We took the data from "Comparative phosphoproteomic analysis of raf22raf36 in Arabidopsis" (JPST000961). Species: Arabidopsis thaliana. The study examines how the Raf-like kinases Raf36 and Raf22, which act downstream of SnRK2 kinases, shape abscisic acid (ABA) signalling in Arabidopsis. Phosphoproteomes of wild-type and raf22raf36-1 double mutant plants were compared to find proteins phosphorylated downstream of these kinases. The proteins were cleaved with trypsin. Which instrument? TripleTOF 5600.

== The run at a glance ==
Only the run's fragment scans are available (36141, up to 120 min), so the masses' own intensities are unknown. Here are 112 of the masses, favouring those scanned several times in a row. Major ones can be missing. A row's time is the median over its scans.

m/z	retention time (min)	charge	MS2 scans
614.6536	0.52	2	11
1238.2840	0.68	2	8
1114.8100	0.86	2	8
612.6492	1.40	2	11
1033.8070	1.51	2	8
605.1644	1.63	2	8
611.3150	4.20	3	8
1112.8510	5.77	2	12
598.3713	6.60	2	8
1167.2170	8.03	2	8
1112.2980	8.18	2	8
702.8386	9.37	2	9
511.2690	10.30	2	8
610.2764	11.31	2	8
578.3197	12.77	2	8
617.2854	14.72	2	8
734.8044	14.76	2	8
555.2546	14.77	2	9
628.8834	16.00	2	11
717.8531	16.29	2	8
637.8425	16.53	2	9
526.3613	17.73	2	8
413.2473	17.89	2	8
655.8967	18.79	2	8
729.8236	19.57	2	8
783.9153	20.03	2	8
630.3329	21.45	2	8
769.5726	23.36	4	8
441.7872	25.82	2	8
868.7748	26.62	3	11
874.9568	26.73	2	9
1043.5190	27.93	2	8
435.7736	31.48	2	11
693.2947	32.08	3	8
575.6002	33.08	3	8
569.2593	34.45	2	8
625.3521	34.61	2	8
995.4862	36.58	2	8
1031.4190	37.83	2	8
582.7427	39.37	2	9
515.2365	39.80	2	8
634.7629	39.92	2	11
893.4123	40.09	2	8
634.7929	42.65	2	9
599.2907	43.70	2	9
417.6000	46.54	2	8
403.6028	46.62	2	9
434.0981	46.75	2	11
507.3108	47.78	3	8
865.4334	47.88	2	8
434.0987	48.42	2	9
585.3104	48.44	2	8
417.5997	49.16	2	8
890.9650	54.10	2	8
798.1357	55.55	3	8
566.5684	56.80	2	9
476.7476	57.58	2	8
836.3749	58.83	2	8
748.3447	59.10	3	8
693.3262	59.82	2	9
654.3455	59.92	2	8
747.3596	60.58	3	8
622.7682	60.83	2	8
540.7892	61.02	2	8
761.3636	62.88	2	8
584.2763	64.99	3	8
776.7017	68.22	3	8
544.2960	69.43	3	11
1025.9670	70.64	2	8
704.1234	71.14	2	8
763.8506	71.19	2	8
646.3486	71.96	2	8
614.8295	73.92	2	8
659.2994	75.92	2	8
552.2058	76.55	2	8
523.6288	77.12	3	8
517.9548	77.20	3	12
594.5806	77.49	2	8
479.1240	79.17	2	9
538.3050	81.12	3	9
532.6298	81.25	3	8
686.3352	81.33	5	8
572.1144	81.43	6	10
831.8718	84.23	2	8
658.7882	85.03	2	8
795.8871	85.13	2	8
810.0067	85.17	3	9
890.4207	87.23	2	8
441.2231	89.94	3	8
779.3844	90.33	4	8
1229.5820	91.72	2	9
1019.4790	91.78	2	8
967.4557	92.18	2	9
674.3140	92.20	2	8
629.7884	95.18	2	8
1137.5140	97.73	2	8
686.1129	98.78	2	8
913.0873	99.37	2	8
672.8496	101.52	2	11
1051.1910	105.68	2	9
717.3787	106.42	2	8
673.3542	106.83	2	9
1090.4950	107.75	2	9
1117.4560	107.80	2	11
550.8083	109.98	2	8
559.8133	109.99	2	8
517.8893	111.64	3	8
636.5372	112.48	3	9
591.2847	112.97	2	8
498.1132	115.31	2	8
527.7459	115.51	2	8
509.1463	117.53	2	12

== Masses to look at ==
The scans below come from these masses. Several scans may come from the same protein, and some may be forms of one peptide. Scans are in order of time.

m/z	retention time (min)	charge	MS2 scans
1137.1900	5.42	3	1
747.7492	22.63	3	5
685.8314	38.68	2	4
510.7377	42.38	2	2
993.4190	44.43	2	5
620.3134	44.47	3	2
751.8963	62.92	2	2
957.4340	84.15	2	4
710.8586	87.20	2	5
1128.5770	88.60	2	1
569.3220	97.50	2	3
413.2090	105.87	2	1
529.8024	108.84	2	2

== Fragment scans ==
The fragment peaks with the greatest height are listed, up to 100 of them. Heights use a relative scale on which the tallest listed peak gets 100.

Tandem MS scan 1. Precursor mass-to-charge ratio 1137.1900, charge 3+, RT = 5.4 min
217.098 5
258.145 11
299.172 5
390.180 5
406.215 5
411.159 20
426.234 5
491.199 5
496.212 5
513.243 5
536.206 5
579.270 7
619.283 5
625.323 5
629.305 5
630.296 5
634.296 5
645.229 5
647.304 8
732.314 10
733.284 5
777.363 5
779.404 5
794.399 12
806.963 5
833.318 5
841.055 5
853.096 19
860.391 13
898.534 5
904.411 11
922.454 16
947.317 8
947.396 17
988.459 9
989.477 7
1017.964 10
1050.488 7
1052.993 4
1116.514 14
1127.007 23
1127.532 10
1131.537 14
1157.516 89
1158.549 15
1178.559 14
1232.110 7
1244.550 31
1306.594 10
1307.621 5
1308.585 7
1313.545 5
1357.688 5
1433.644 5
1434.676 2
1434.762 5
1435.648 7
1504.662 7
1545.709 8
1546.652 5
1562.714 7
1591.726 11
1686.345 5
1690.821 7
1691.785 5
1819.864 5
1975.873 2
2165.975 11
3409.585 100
Interpreted peaks: 411.16 y(3) +S(+79.97)PK, 947.40 y(8), 1157.52 y(10) +PI, 579.27 y(10)^2+, 1244.55 y(11) +S, 1504.66 y(13) +M(+15.99)L, 1591.73 y(14) +S, 860.39 y(15)^2+ +Q, 1975.87 y(17) +QQ, 988.46 y(17)^2+, 1116.51 y(19)^2+ +QQ, 1308.59 y(22)^2+ +QQQ, 258.15 b(3) +SAV, 647.30 b(6) +FNQ, 922.45 b(8) +FQ, 1050.49 b(9) +Q, 1178.56 b(10) +Q, 1306.59 b(11) +Q, 1434.68 b(12) +Q, 1562.71 b(13) +Q, 1690.82 b(14) +Q, 2165.98 b(18), 1131.54 y(20)-H3PO4^2+, 629.31 b(6)-H2O, 630.30 b(6)-NH3, 777.36 b(7)-NH3, 1545.71 b(13)-NH3, 426.23 int. PINT, 513.24 int. QQQQ
Candidate: SAVFNQFQQQQQQQQSM(+15.99)LSPINTSFSS(+79.97)PK
Certainty: probable
Source protein: Zinc finger CCCH domain-containing protein 30 (At2g41900, P93755)

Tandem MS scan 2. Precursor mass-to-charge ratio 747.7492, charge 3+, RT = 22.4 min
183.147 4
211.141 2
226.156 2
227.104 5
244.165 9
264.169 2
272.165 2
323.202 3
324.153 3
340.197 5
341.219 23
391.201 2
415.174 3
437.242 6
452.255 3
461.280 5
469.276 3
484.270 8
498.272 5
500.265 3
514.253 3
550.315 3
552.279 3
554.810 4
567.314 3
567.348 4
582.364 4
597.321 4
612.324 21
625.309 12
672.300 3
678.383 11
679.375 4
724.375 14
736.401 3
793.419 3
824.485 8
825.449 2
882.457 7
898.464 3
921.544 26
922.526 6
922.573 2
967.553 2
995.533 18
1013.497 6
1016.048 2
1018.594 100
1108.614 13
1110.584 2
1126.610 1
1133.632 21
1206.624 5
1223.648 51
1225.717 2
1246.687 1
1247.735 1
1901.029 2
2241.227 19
Interpreted peaks: 244.17 y(2) +PK, 341.22 y(3) +P, 469.28 y(4) +Q, 582.36 y(5) +I, 824.49 y(7) +EL, 921.54 y(8) +P, 461.28 y(8)^2+, 1018.59 y(9) +P, 1133.63 y(10) +D, 567.31 y(10)^2+, 1246.69 y(11) +L, 1016.05 y(18)^2+, 211.14 b(2) +PI, 625.31 b(5) +YNH, 724.38 b(6) +V, 882.46 b(8) +TG, 995.53 b(9) +L, 498.27 b(9)^2+, 1108.61 b(10) +L, 554.81 b(10)^2+, 1223.65 b(11) +D, 612.32 b(11)^2+, 1901.03 b(17), 226.16 y(2)-H2O, 452.26 y(4)-NH3, 1206.62 b(11)-NH3, 183.15 a(2), 2241.23 precursor, 227.10 int. PE, 324.15 int. PPE, 391.20 int. IYN, 415.17 int. YNH, 437.24 int. PPEL, 678.38 int. PPELIQ
Candidate: PIYNHVTGLLDPPELIQPPK
Certainty: secure
Source protein: Phosphoribulokinase, chloroplastic (At1g32060, P25697)

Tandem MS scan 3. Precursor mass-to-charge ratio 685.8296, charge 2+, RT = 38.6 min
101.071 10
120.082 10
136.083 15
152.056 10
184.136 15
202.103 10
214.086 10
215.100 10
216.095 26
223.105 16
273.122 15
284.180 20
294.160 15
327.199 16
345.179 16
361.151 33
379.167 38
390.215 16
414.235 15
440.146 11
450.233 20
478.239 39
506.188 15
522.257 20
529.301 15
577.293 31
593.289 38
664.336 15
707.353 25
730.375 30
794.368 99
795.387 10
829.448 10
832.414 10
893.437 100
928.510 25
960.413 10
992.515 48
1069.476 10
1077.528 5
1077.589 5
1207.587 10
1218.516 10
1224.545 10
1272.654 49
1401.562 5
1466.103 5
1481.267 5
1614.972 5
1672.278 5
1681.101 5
Interpreted peaks: 522.26 y(4), 593.29 y(5) +A, 707.35 y(6) +N, 794.37 y(7) +S, 893.44 y(8) +V, 992.52 y(9) +V, 1207.59 y(11) +SQ, 379.17 b(3) +YSQ, 478.24 b(4) +V, 577.29 b(5) +V, 664.34 b(6) +S, 1077.53 b(10), 1224.55 b(11) +M(+15.99), 730.38 y(7)-CH4SO, 928.51 y(9)-CH4SO, 361.15 b(3)-H2O, 223.11 a(2), 450.23 a(4), 216.10 int. SQ, 327.20 int. QVV, 414.24 int. SQVV, 101.07 imm Q
Candidate: YSQVVSNALDM(+15.99)K
Certainty: probable
Source protein: Small ribosomal subunit protein uS13z/uS13y/uS13x (RPS18A, P34788)

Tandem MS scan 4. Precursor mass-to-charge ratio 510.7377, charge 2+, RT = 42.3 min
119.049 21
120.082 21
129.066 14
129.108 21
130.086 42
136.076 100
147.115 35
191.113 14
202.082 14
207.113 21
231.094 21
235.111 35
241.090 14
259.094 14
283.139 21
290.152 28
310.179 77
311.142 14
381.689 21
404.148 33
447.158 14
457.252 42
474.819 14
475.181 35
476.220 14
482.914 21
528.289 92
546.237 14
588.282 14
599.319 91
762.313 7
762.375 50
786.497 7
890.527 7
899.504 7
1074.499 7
Interpreted peaks: 147.12 y(1) +K, 310.18 y(2) +Y, 457.25 y(3) +F, 528.29 y(4) +A, 599.32 y(5) +A, 762.38 y(6) +Y, 381.69 y(6)^2+, 259.09 b(2) +EE, 130.09 y(1)-NH3, 404.15 b(3)-H2O, 475.18 b(4)-H2O, 231.09 a(2), 207.11 int. YA-CO, 235.11 int. YA, 290.15 int. AAF, 311.14 int. FY, 120.08 imm F, 136.08 imm Y
Candidate: EEYAAFYK
Certainty: secure
Source protein: Heat shock protein 90-2 (HSP90-2, P55737) (or a close relative)

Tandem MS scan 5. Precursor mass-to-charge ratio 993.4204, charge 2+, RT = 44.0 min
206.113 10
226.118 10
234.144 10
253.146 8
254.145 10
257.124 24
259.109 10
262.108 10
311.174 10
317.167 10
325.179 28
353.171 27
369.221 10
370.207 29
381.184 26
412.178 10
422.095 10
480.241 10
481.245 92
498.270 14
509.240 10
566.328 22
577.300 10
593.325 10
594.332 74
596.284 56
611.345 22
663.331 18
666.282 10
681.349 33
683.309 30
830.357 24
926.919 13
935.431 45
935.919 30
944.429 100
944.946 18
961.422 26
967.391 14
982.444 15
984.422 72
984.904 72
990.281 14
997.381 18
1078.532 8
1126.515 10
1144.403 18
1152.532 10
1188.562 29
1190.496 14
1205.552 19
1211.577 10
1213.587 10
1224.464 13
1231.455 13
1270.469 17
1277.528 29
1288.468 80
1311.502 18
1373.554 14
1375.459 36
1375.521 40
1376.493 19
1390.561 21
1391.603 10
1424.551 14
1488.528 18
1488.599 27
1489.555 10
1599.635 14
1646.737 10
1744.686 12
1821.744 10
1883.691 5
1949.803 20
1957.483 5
Interpreted peaks: 234.14 y(2) +SK, 381.18 y(3) +M(+15.99), 509.24 y(4) +Q, 683.31 y(6) +SS, 830.36 y(7) +F, 997.38 y(8) +S(+79.97), 1144.40 y(9) +M(+15.99), 1231.46 y(10) +S, 1288.47 y(11) +G, 1488.60 y(13) +LS, 1744.69 y(16) +GAQ, 370.21 b(4), 498.27 b(5) +Q, 611.35 b(6) +L, 1390.56 b(13), 666.28 y(6)-NH3, 1190.50 y(11)-H3PO4, 1224.46 y(11)-CH4SO, 1270.47 y(11)-H2O, 1277.53 y(12)-H3PO4, 1311.50 y(12)-CH4SO, 1599.64 y(14)-NH3, 1646.74 y(16)-H3PO4, 481.25 b(5)-NH3, 594.33 b(6)-NH3, 681.35 b(7)-NH3, 1205.55 b(12)-H3PO4, 1373.55 b(13)-NH3, 1821.74 b(17)-H2O, 944.43 precursor-H3PO4^2+, 961.42 precursor-CH4SO^2+, 984.42 precursor-H2O^2+, 984.90 precursor-NH3^2+, 257.12 int. GAQ
Candidate: QLGAQLSGSM(+15.99)S(+79.97)FSSQM(+15.99)SK
Certainty: probable
Source protein: hypothetical protein (AXX17_At3g09680, A0A384LIF9)

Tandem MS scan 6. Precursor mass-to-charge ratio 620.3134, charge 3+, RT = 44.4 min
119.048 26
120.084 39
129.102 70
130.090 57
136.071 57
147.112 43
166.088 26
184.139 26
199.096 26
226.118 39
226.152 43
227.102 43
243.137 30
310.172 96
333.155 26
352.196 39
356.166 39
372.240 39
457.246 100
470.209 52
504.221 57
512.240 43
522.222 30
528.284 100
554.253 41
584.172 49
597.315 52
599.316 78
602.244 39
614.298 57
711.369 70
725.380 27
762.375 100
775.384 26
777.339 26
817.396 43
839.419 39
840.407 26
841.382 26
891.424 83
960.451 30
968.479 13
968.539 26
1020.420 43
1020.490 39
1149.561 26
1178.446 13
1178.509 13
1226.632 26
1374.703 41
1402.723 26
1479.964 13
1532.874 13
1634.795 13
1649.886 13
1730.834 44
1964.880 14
Compared with scan 4, this peptide measures about 838.46 Da heavier. The peaks in common include scan 4's y(1), y(2), y(3), y(4), y(5) and y(6).
Interpreted peaks: 147.11 y(1) +K, 310.17 y(2) +Y, 457.25 y(3) +F, 528.28 y(4) +A, 599.32 y(5) +A, 762.38 y(6) +Y, 891.42 y(7) +E, 817.40 y(13)^2+, 1730.83 y(14) +P, 226.15 b(2) +KP, 597.32 b(5) +EEI, 711.37 b(6) +N, 775.38 b(13)^2+, 129.10 y(1)-H2O, 614.30 precursor-H2O^3+
Candidate: KPEEINKEEYAAFYK
Certainty: secure
Source protein: Heat shock protein 90-2 (HSP90-2, P55737) (or a close relative)

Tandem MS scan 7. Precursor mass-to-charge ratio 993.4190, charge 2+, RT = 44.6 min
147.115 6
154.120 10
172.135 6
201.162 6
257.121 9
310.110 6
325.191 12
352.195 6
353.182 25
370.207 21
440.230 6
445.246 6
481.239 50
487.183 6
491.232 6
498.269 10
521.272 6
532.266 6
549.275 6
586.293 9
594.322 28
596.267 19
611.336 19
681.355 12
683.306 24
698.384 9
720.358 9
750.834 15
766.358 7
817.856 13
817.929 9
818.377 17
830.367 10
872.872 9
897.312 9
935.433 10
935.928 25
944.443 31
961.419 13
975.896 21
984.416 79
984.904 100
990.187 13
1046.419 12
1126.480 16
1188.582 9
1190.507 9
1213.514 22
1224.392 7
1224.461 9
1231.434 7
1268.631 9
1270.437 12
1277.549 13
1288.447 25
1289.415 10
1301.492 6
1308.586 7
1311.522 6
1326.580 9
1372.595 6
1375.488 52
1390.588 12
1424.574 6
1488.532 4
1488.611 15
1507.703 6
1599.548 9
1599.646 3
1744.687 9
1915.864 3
Same precursor as scan 5. Recurring here: scan 5's b(4), b(5), b(13), y(6), y(7), y(10), y(11) and y(16).
Interpreted peaks: 147.12 y(1) +K, 596.27 y(5), 683.31 y(6) +S, 830.37 y(7) +F, 1231.43 y(10) +SM(+15.99)S(+79.97), 1288.45 y(11) +G, 1375.49 y(12) +S, 1744.69 y(16), 370.21 b(4), 498.27 b(5) +Q, 698.38 b(7) +LS, 1390.59 b(13), 491.23 y(4)-H2O, 1046.42 y(9)-H3PO4, 1224.46 y(11)-CH4SO, 1270.44 y(11)-H2O, 1424.57 y(13)-CH4SO, 352.20 b(4)-H2O, 353.18 b(4)-NH3, 481.24 b(5)-NH3, 594.32 b(6)-NH3, 681.36 b(7)-NH3, 1507.70 b(15)-H3PO4, 944.44 precursor-H3PO4^2+, 961.42 precursor-CH4SO^2+, 984.42 precursor-H2O^2+, 984.90 precursor-NH3^2+
Candidate: QLGAQLSGSM(+15.99)S(+79.97)FSSQM(+15.99)SK
Certainty: favoured
Could also be: QLGAQLSGS(+79.97)M(+15.99)SFSSQM(+15.99)SK (outside chance)
Source protein: hypothetical protein (AXX17_At3g09680, A0A384LIF9)

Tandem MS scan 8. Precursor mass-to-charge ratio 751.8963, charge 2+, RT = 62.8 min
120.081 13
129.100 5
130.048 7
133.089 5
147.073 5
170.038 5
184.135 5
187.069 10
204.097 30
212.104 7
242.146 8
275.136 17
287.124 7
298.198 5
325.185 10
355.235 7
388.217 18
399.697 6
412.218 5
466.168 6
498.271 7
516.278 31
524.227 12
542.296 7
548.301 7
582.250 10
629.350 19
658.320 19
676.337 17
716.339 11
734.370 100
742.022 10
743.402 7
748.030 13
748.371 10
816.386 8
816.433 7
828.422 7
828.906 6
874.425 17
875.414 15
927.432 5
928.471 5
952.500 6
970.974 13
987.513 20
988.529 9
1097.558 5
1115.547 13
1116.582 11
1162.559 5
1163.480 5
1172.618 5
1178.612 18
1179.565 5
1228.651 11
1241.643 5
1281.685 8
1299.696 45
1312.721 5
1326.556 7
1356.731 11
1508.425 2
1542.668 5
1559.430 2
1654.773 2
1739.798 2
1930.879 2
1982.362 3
Interpreted peaks: 204.10 y(2) +GQ, 275.14 y(3) +A, 388.22 y(4) +L, 516.28 y(5) +Q, 629.35 y(6) +I, 1178.61 y(11), 212.10 b(3) +GGP, 325.19 b(4) +I, 412.22 b(5) +S, 874.43 b(9), 987.51 b(10) +I, 1228.65 b(12) +QL, 1299.70 b(13) +A, 1356.73 b(14) +G, 130.05 y(1)-NH3, 187.07 y(2)-NH3, 1097.56 b(11)-H2O, 1281.69 b(13)-H2O, 355.24 int. IIQ
Candidate: GGPISYADIIQLAGQ
Certainty: secure
Source protein: Thylakoid lumenal 29 kDa protein, chloroplastic (TL29, P82281)

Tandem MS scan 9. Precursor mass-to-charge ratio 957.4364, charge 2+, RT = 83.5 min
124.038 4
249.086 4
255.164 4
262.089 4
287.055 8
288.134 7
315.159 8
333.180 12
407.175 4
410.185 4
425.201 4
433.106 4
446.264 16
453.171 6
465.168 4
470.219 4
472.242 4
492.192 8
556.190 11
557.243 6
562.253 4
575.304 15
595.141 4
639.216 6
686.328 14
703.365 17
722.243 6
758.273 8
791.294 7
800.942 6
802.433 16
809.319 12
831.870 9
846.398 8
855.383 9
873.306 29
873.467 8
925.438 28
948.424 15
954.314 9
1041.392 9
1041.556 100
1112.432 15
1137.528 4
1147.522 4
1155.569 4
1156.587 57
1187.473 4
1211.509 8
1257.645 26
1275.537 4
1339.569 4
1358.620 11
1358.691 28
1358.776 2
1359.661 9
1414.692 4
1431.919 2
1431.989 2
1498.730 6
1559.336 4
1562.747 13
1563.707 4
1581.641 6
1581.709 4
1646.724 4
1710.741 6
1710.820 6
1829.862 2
Interpreted peaks: 333.18 y(3) +EGK, 446.26 y(4) +L, 575.30 y(5) +E, 703.37 y(6) +Q, 802.43 y(7) +V, 873.47 y(8) +A, 1041.56 y(10) +PA, 1156.59 y(11) +D, 1257.65 y(12) +T, 1358.69 y(13) +T, 1562.75 y(15) +GM(+15.99), 556.19 b(5), 758.27 b(7) +TT, 873.31 b(8) +D, 1041.39 b(10) +PA, 1112.43 b(11) +A, 1211.51 b(12) +V, 1339.57 b(13) +Q, 1581.71 b(15) +EL, 1710.74 b(16) +E, 686.33 y(6)-NH3, 846.40 y(16)-H2O^2+, 288.13 b(3)-CH4SO, 492.19 b(5)-CH4SO, 639.22 b(6)-H2O, 809.32 b(8)-CH4SO, 1563.71 b(15)-H2O, 925.44 precursor-CH4SO^2+, 948.42 precursor-H2O^2+, 465.17 int. M(+15.99)TTD
Candidate: GM(+15.99)FGM(+15.99)TTDPAAVQELEGK
Certainty: secure
Source protein: Glutathione S-transferase F8, chloroplastic (GSTF8, Q96266)

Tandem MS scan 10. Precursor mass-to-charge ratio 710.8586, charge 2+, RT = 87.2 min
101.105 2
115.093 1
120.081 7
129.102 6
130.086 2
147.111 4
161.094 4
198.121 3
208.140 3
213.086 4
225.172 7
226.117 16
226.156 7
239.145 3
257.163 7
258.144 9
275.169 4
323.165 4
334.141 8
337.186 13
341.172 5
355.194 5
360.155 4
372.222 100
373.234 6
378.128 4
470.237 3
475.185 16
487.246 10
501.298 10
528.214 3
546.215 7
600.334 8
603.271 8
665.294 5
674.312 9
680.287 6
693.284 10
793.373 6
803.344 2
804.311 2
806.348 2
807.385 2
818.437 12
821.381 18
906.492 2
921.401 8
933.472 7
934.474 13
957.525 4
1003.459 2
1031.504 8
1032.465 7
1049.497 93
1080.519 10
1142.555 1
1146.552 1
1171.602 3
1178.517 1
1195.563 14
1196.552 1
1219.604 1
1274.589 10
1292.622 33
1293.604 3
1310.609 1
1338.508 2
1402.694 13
Interpreted peaks: 147.11 y(1) +K, 275.17 y(2) +Q, 372.22 y(3) +P, 487.25 y(4) +D, 600.33 y(5) +I, 818.44 y(7) +AF, 933.47 y(8) +D, 1080.52 y(9) +F, 1195.56 y(10) +D, 1292.62 y(11) +P, 226.16 b(2) +KP, 603.27 b(5) +DFD, 674.31 b(6) +A, 821.38 b(7) +F, 934.47 b(8) +I, 1049.50 b(9) +D, 1146.55 b(10) +P, 1274.59 b(11) +Q, 129.10 y(1)-H2O, 130.09 y(1)-NH3, 257.16 y(2)-H2O, 258.14 y(2)-NH3, 355.19 y(3)-NH3, 1178.52 y(10)-NH3, 208.14 b(2)-H2O, 323.17 b(3)-H2O, 470.24 b(4)-H2O, 1032.47 b(9)-NH3, 213.09 int. PD, 226.12 int. PQ, 334.14 int. FDA, 360.16 int. PDF, 378.13 int. DFD, 546.22 int. PDFDA, 693.28 int. PDFDAF, 120.08 imm F
Candidate: KPDFDAFIDPQK
Certainty: secure
Source protein: Phosphoribulokinase, chloroplastic (At1g32060, P25697)

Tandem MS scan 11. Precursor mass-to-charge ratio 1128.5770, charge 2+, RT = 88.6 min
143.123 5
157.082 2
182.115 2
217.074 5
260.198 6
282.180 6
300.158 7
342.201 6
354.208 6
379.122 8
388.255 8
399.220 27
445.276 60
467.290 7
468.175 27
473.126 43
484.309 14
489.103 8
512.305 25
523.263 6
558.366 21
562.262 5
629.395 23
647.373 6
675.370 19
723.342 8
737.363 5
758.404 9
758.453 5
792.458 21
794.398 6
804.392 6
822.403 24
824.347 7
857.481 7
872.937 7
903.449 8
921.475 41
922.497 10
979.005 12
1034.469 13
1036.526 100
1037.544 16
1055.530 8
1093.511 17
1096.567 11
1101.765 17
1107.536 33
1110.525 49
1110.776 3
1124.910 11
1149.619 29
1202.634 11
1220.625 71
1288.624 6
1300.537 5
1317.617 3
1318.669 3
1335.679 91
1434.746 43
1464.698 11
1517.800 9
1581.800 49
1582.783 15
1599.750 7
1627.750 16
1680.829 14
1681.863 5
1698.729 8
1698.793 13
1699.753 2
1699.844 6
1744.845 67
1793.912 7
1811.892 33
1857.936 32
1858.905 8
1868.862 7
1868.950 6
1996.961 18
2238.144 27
Interpreted peaks: 260.20 y(2) +LK, 388.26 y(3) +Q, 445.28 y(4) +G, 558.37 y(5) +I, 629.40 y(6) +A, 792.46 y(7) +Y, 1036.53 y(9) +DE, 1149.62 y(10) +I, 1335.68 y(12) +DA, 1434.75 y(13) +V, 1581.80 y(14) +M(+15.99), 1744.85 y(15) +Y, 872.94 y(15)^2+, 1857.94 y(16) +L, 979.01 y(17)^2+ +V, 300.16 b(3) +GIE, 399.22 b(4) +V, 512.31 b(5) +L, 675.37 b(6) +Y, 822.40 b(7) +M(+15.99), 921.48 b(8) +V, 1107.54 b(10) +DA, 1220.63 b(11) +I, 1464.70 b(13) +DE, 1627.75 b(14) +Y, 1698.79 b(15) +A, 1811.89 b(16) +I, 1868.86 b(17) +G, 1996.96 b(18) +Q, 1318.67 y(12)-NH3, 758.40 b(7)-CH4SO, 804.39 b(7)-H2O, 857.48 b(8)-CH4SO, 903.45 b(8)-H2O, 1202.63 b(11)-H2O, 1317.62 b(12)-H2O, 484.31 a(5), 647.37 a(6), 1599.75 a(14), 342.20 int. IEV
Candidate: GIEVLYM(+15.99)VDAIDEYAIGQLK
Certainty: secure
Source protein: Heat shock protein 90-2 (HSP90-2, P55737) (or a close relative)

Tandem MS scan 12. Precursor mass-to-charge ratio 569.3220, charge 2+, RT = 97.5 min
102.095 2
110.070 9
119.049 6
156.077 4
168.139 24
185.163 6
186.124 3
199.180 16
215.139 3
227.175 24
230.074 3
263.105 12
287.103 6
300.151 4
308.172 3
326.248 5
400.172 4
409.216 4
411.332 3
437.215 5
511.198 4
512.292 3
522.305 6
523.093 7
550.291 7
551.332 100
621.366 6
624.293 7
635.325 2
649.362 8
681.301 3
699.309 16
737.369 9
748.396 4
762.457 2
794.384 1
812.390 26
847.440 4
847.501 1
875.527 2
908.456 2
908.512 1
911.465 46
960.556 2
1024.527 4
Interpreted peaks: 263.11 y(2) +PM(+15.99), 400.17 y(3) +H, 699.31 y(6) +EGL, 812.39 y(7) +I, 911.47 y(8) +V, 227.18 b(2) +IL, 326.25 b(3) +V, 875.53 b(8), 681.30 y(6)-H2O, 748.40 y(7)-CH4SO, 794.38 y(7)-H2O, 199.18 a(2), 308.17 int. GLH, 437.22 int. EGLH, 110.07 imm H
Candidate: ILVIEGLHPM(+15.99)
Certainty: probable
Could also be: ILVIEGLHP(+15.99)M (outside chance)
Source protein: Phosphoribulokinase, chloroplastic (At1g32060, P25697)

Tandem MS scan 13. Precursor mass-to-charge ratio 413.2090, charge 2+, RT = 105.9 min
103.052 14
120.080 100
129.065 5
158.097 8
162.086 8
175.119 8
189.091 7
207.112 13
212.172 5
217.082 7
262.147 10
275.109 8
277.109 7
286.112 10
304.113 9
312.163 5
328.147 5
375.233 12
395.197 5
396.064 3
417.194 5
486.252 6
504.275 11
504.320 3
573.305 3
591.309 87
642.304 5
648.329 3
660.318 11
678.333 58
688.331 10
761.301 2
Interpreted peaks: 175.12 y(1) +R, 262.15 y(2) +S, 375.23 y(3) +L, 504.28 y(4) +E, 591.31 y(5) +S, 678.33 y(6) +S, 573.31 y(5)-H2O, 660.32 y(6)-H2O, 207.11 a(2), 217.08 int. SE, 304.11 int. SSE, 417.19 int. SSEL, 120.08 imm F
Candidate: FSSELSR
Certainty: secure
Source protein: Thylakoid lumenal 29 kDa protein, chloroplastic (TL29, P82281)

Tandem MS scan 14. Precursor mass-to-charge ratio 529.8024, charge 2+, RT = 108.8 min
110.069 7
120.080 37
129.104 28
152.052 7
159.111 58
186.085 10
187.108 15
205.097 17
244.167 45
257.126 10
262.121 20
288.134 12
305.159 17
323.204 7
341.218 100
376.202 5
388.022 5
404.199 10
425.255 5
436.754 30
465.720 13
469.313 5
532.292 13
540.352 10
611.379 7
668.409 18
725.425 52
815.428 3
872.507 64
Interpreted peaks: 244.17 y(2) +PK, 341.22 y(3) +P, 469.31 y(4) +K, 540.35 y(5) +A, 611.38 y(6) +A, 668.41 y(7) +G, 725.43 y(8) +G, 872.51 y(9) +F, 436.75 y(9)^2+, 187.11 b(2) +SV, 815.43 b(9), 129.10 y(1)-H2O, 159.11 a(2), 205.10 int. FG, 257.13 int. GGAA, 120.08 imm F
Candidate: SVFGGAAKPPK
Certainty: secure
Source protein: Phosphoribulokinase, chloroplastic (At1g32060, P25697)

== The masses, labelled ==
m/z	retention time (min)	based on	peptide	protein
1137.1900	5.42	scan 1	SAVFNQFQQQQQQQQSM(+15.99)LSPINTSFSS(+79.97)PK	At2g41900
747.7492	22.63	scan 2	PIYNHVTGLLDPPELIQPPK	At1g32060
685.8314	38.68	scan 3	YSQVVSNALDM(+15.99)K	RPS18A
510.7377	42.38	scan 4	EEYAAFYK	HSP90-2 (or a close relative)
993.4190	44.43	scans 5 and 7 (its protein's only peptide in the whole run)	QLGAQLSGSM(+15.99)S(+79.97)FSSQM(+15.99)SK	hypothetical protein (A0A384LIF9) (rests on one peptide)
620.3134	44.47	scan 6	KPEEINKEEYAAFYK	HSP90-2 (or a close relative)
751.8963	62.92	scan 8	GGPISYADIIQLAGQ	TL29
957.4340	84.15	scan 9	GM(+15.99)FGM(+15.99)TTDPAAVQELEGK	GSTF8
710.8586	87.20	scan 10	KPDFDAFIDPQK	At1g32060
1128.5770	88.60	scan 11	GIEVLYM(+15.99)VDAIDEYAIGQLK	HSP90-2 (or a close relative)
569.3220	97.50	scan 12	ILVIEGLHPM(+15.99) (site uncertain)	At1g32060
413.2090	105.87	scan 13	FSSELSR	TL29
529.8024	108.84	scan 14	SVFGGAAKPPK	At1g32060

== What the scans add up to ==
- Scans 2, 10, 12 and 14: 4 peptides of Phosphoribulokinase, chloroplastic (At1g32060, P25697). These scans cover residues 72-82, 146-175 and 224-235 of its 395 residues.
- Scans 4, 6 and 11: 3 peptides of Heat shock protein 90-2 (HSP90-2, P55737). These scans cover residues 271-285 and 486-505 of its 699 residues. Each could also come from a close relative.
- Scans 8 and 13: 2 peptides of Thylakoid lumenal 29 kDa protein, chloroplastic (TL29, P82281). These scans cover residues 142-148 and 174-188 of its 349 residues.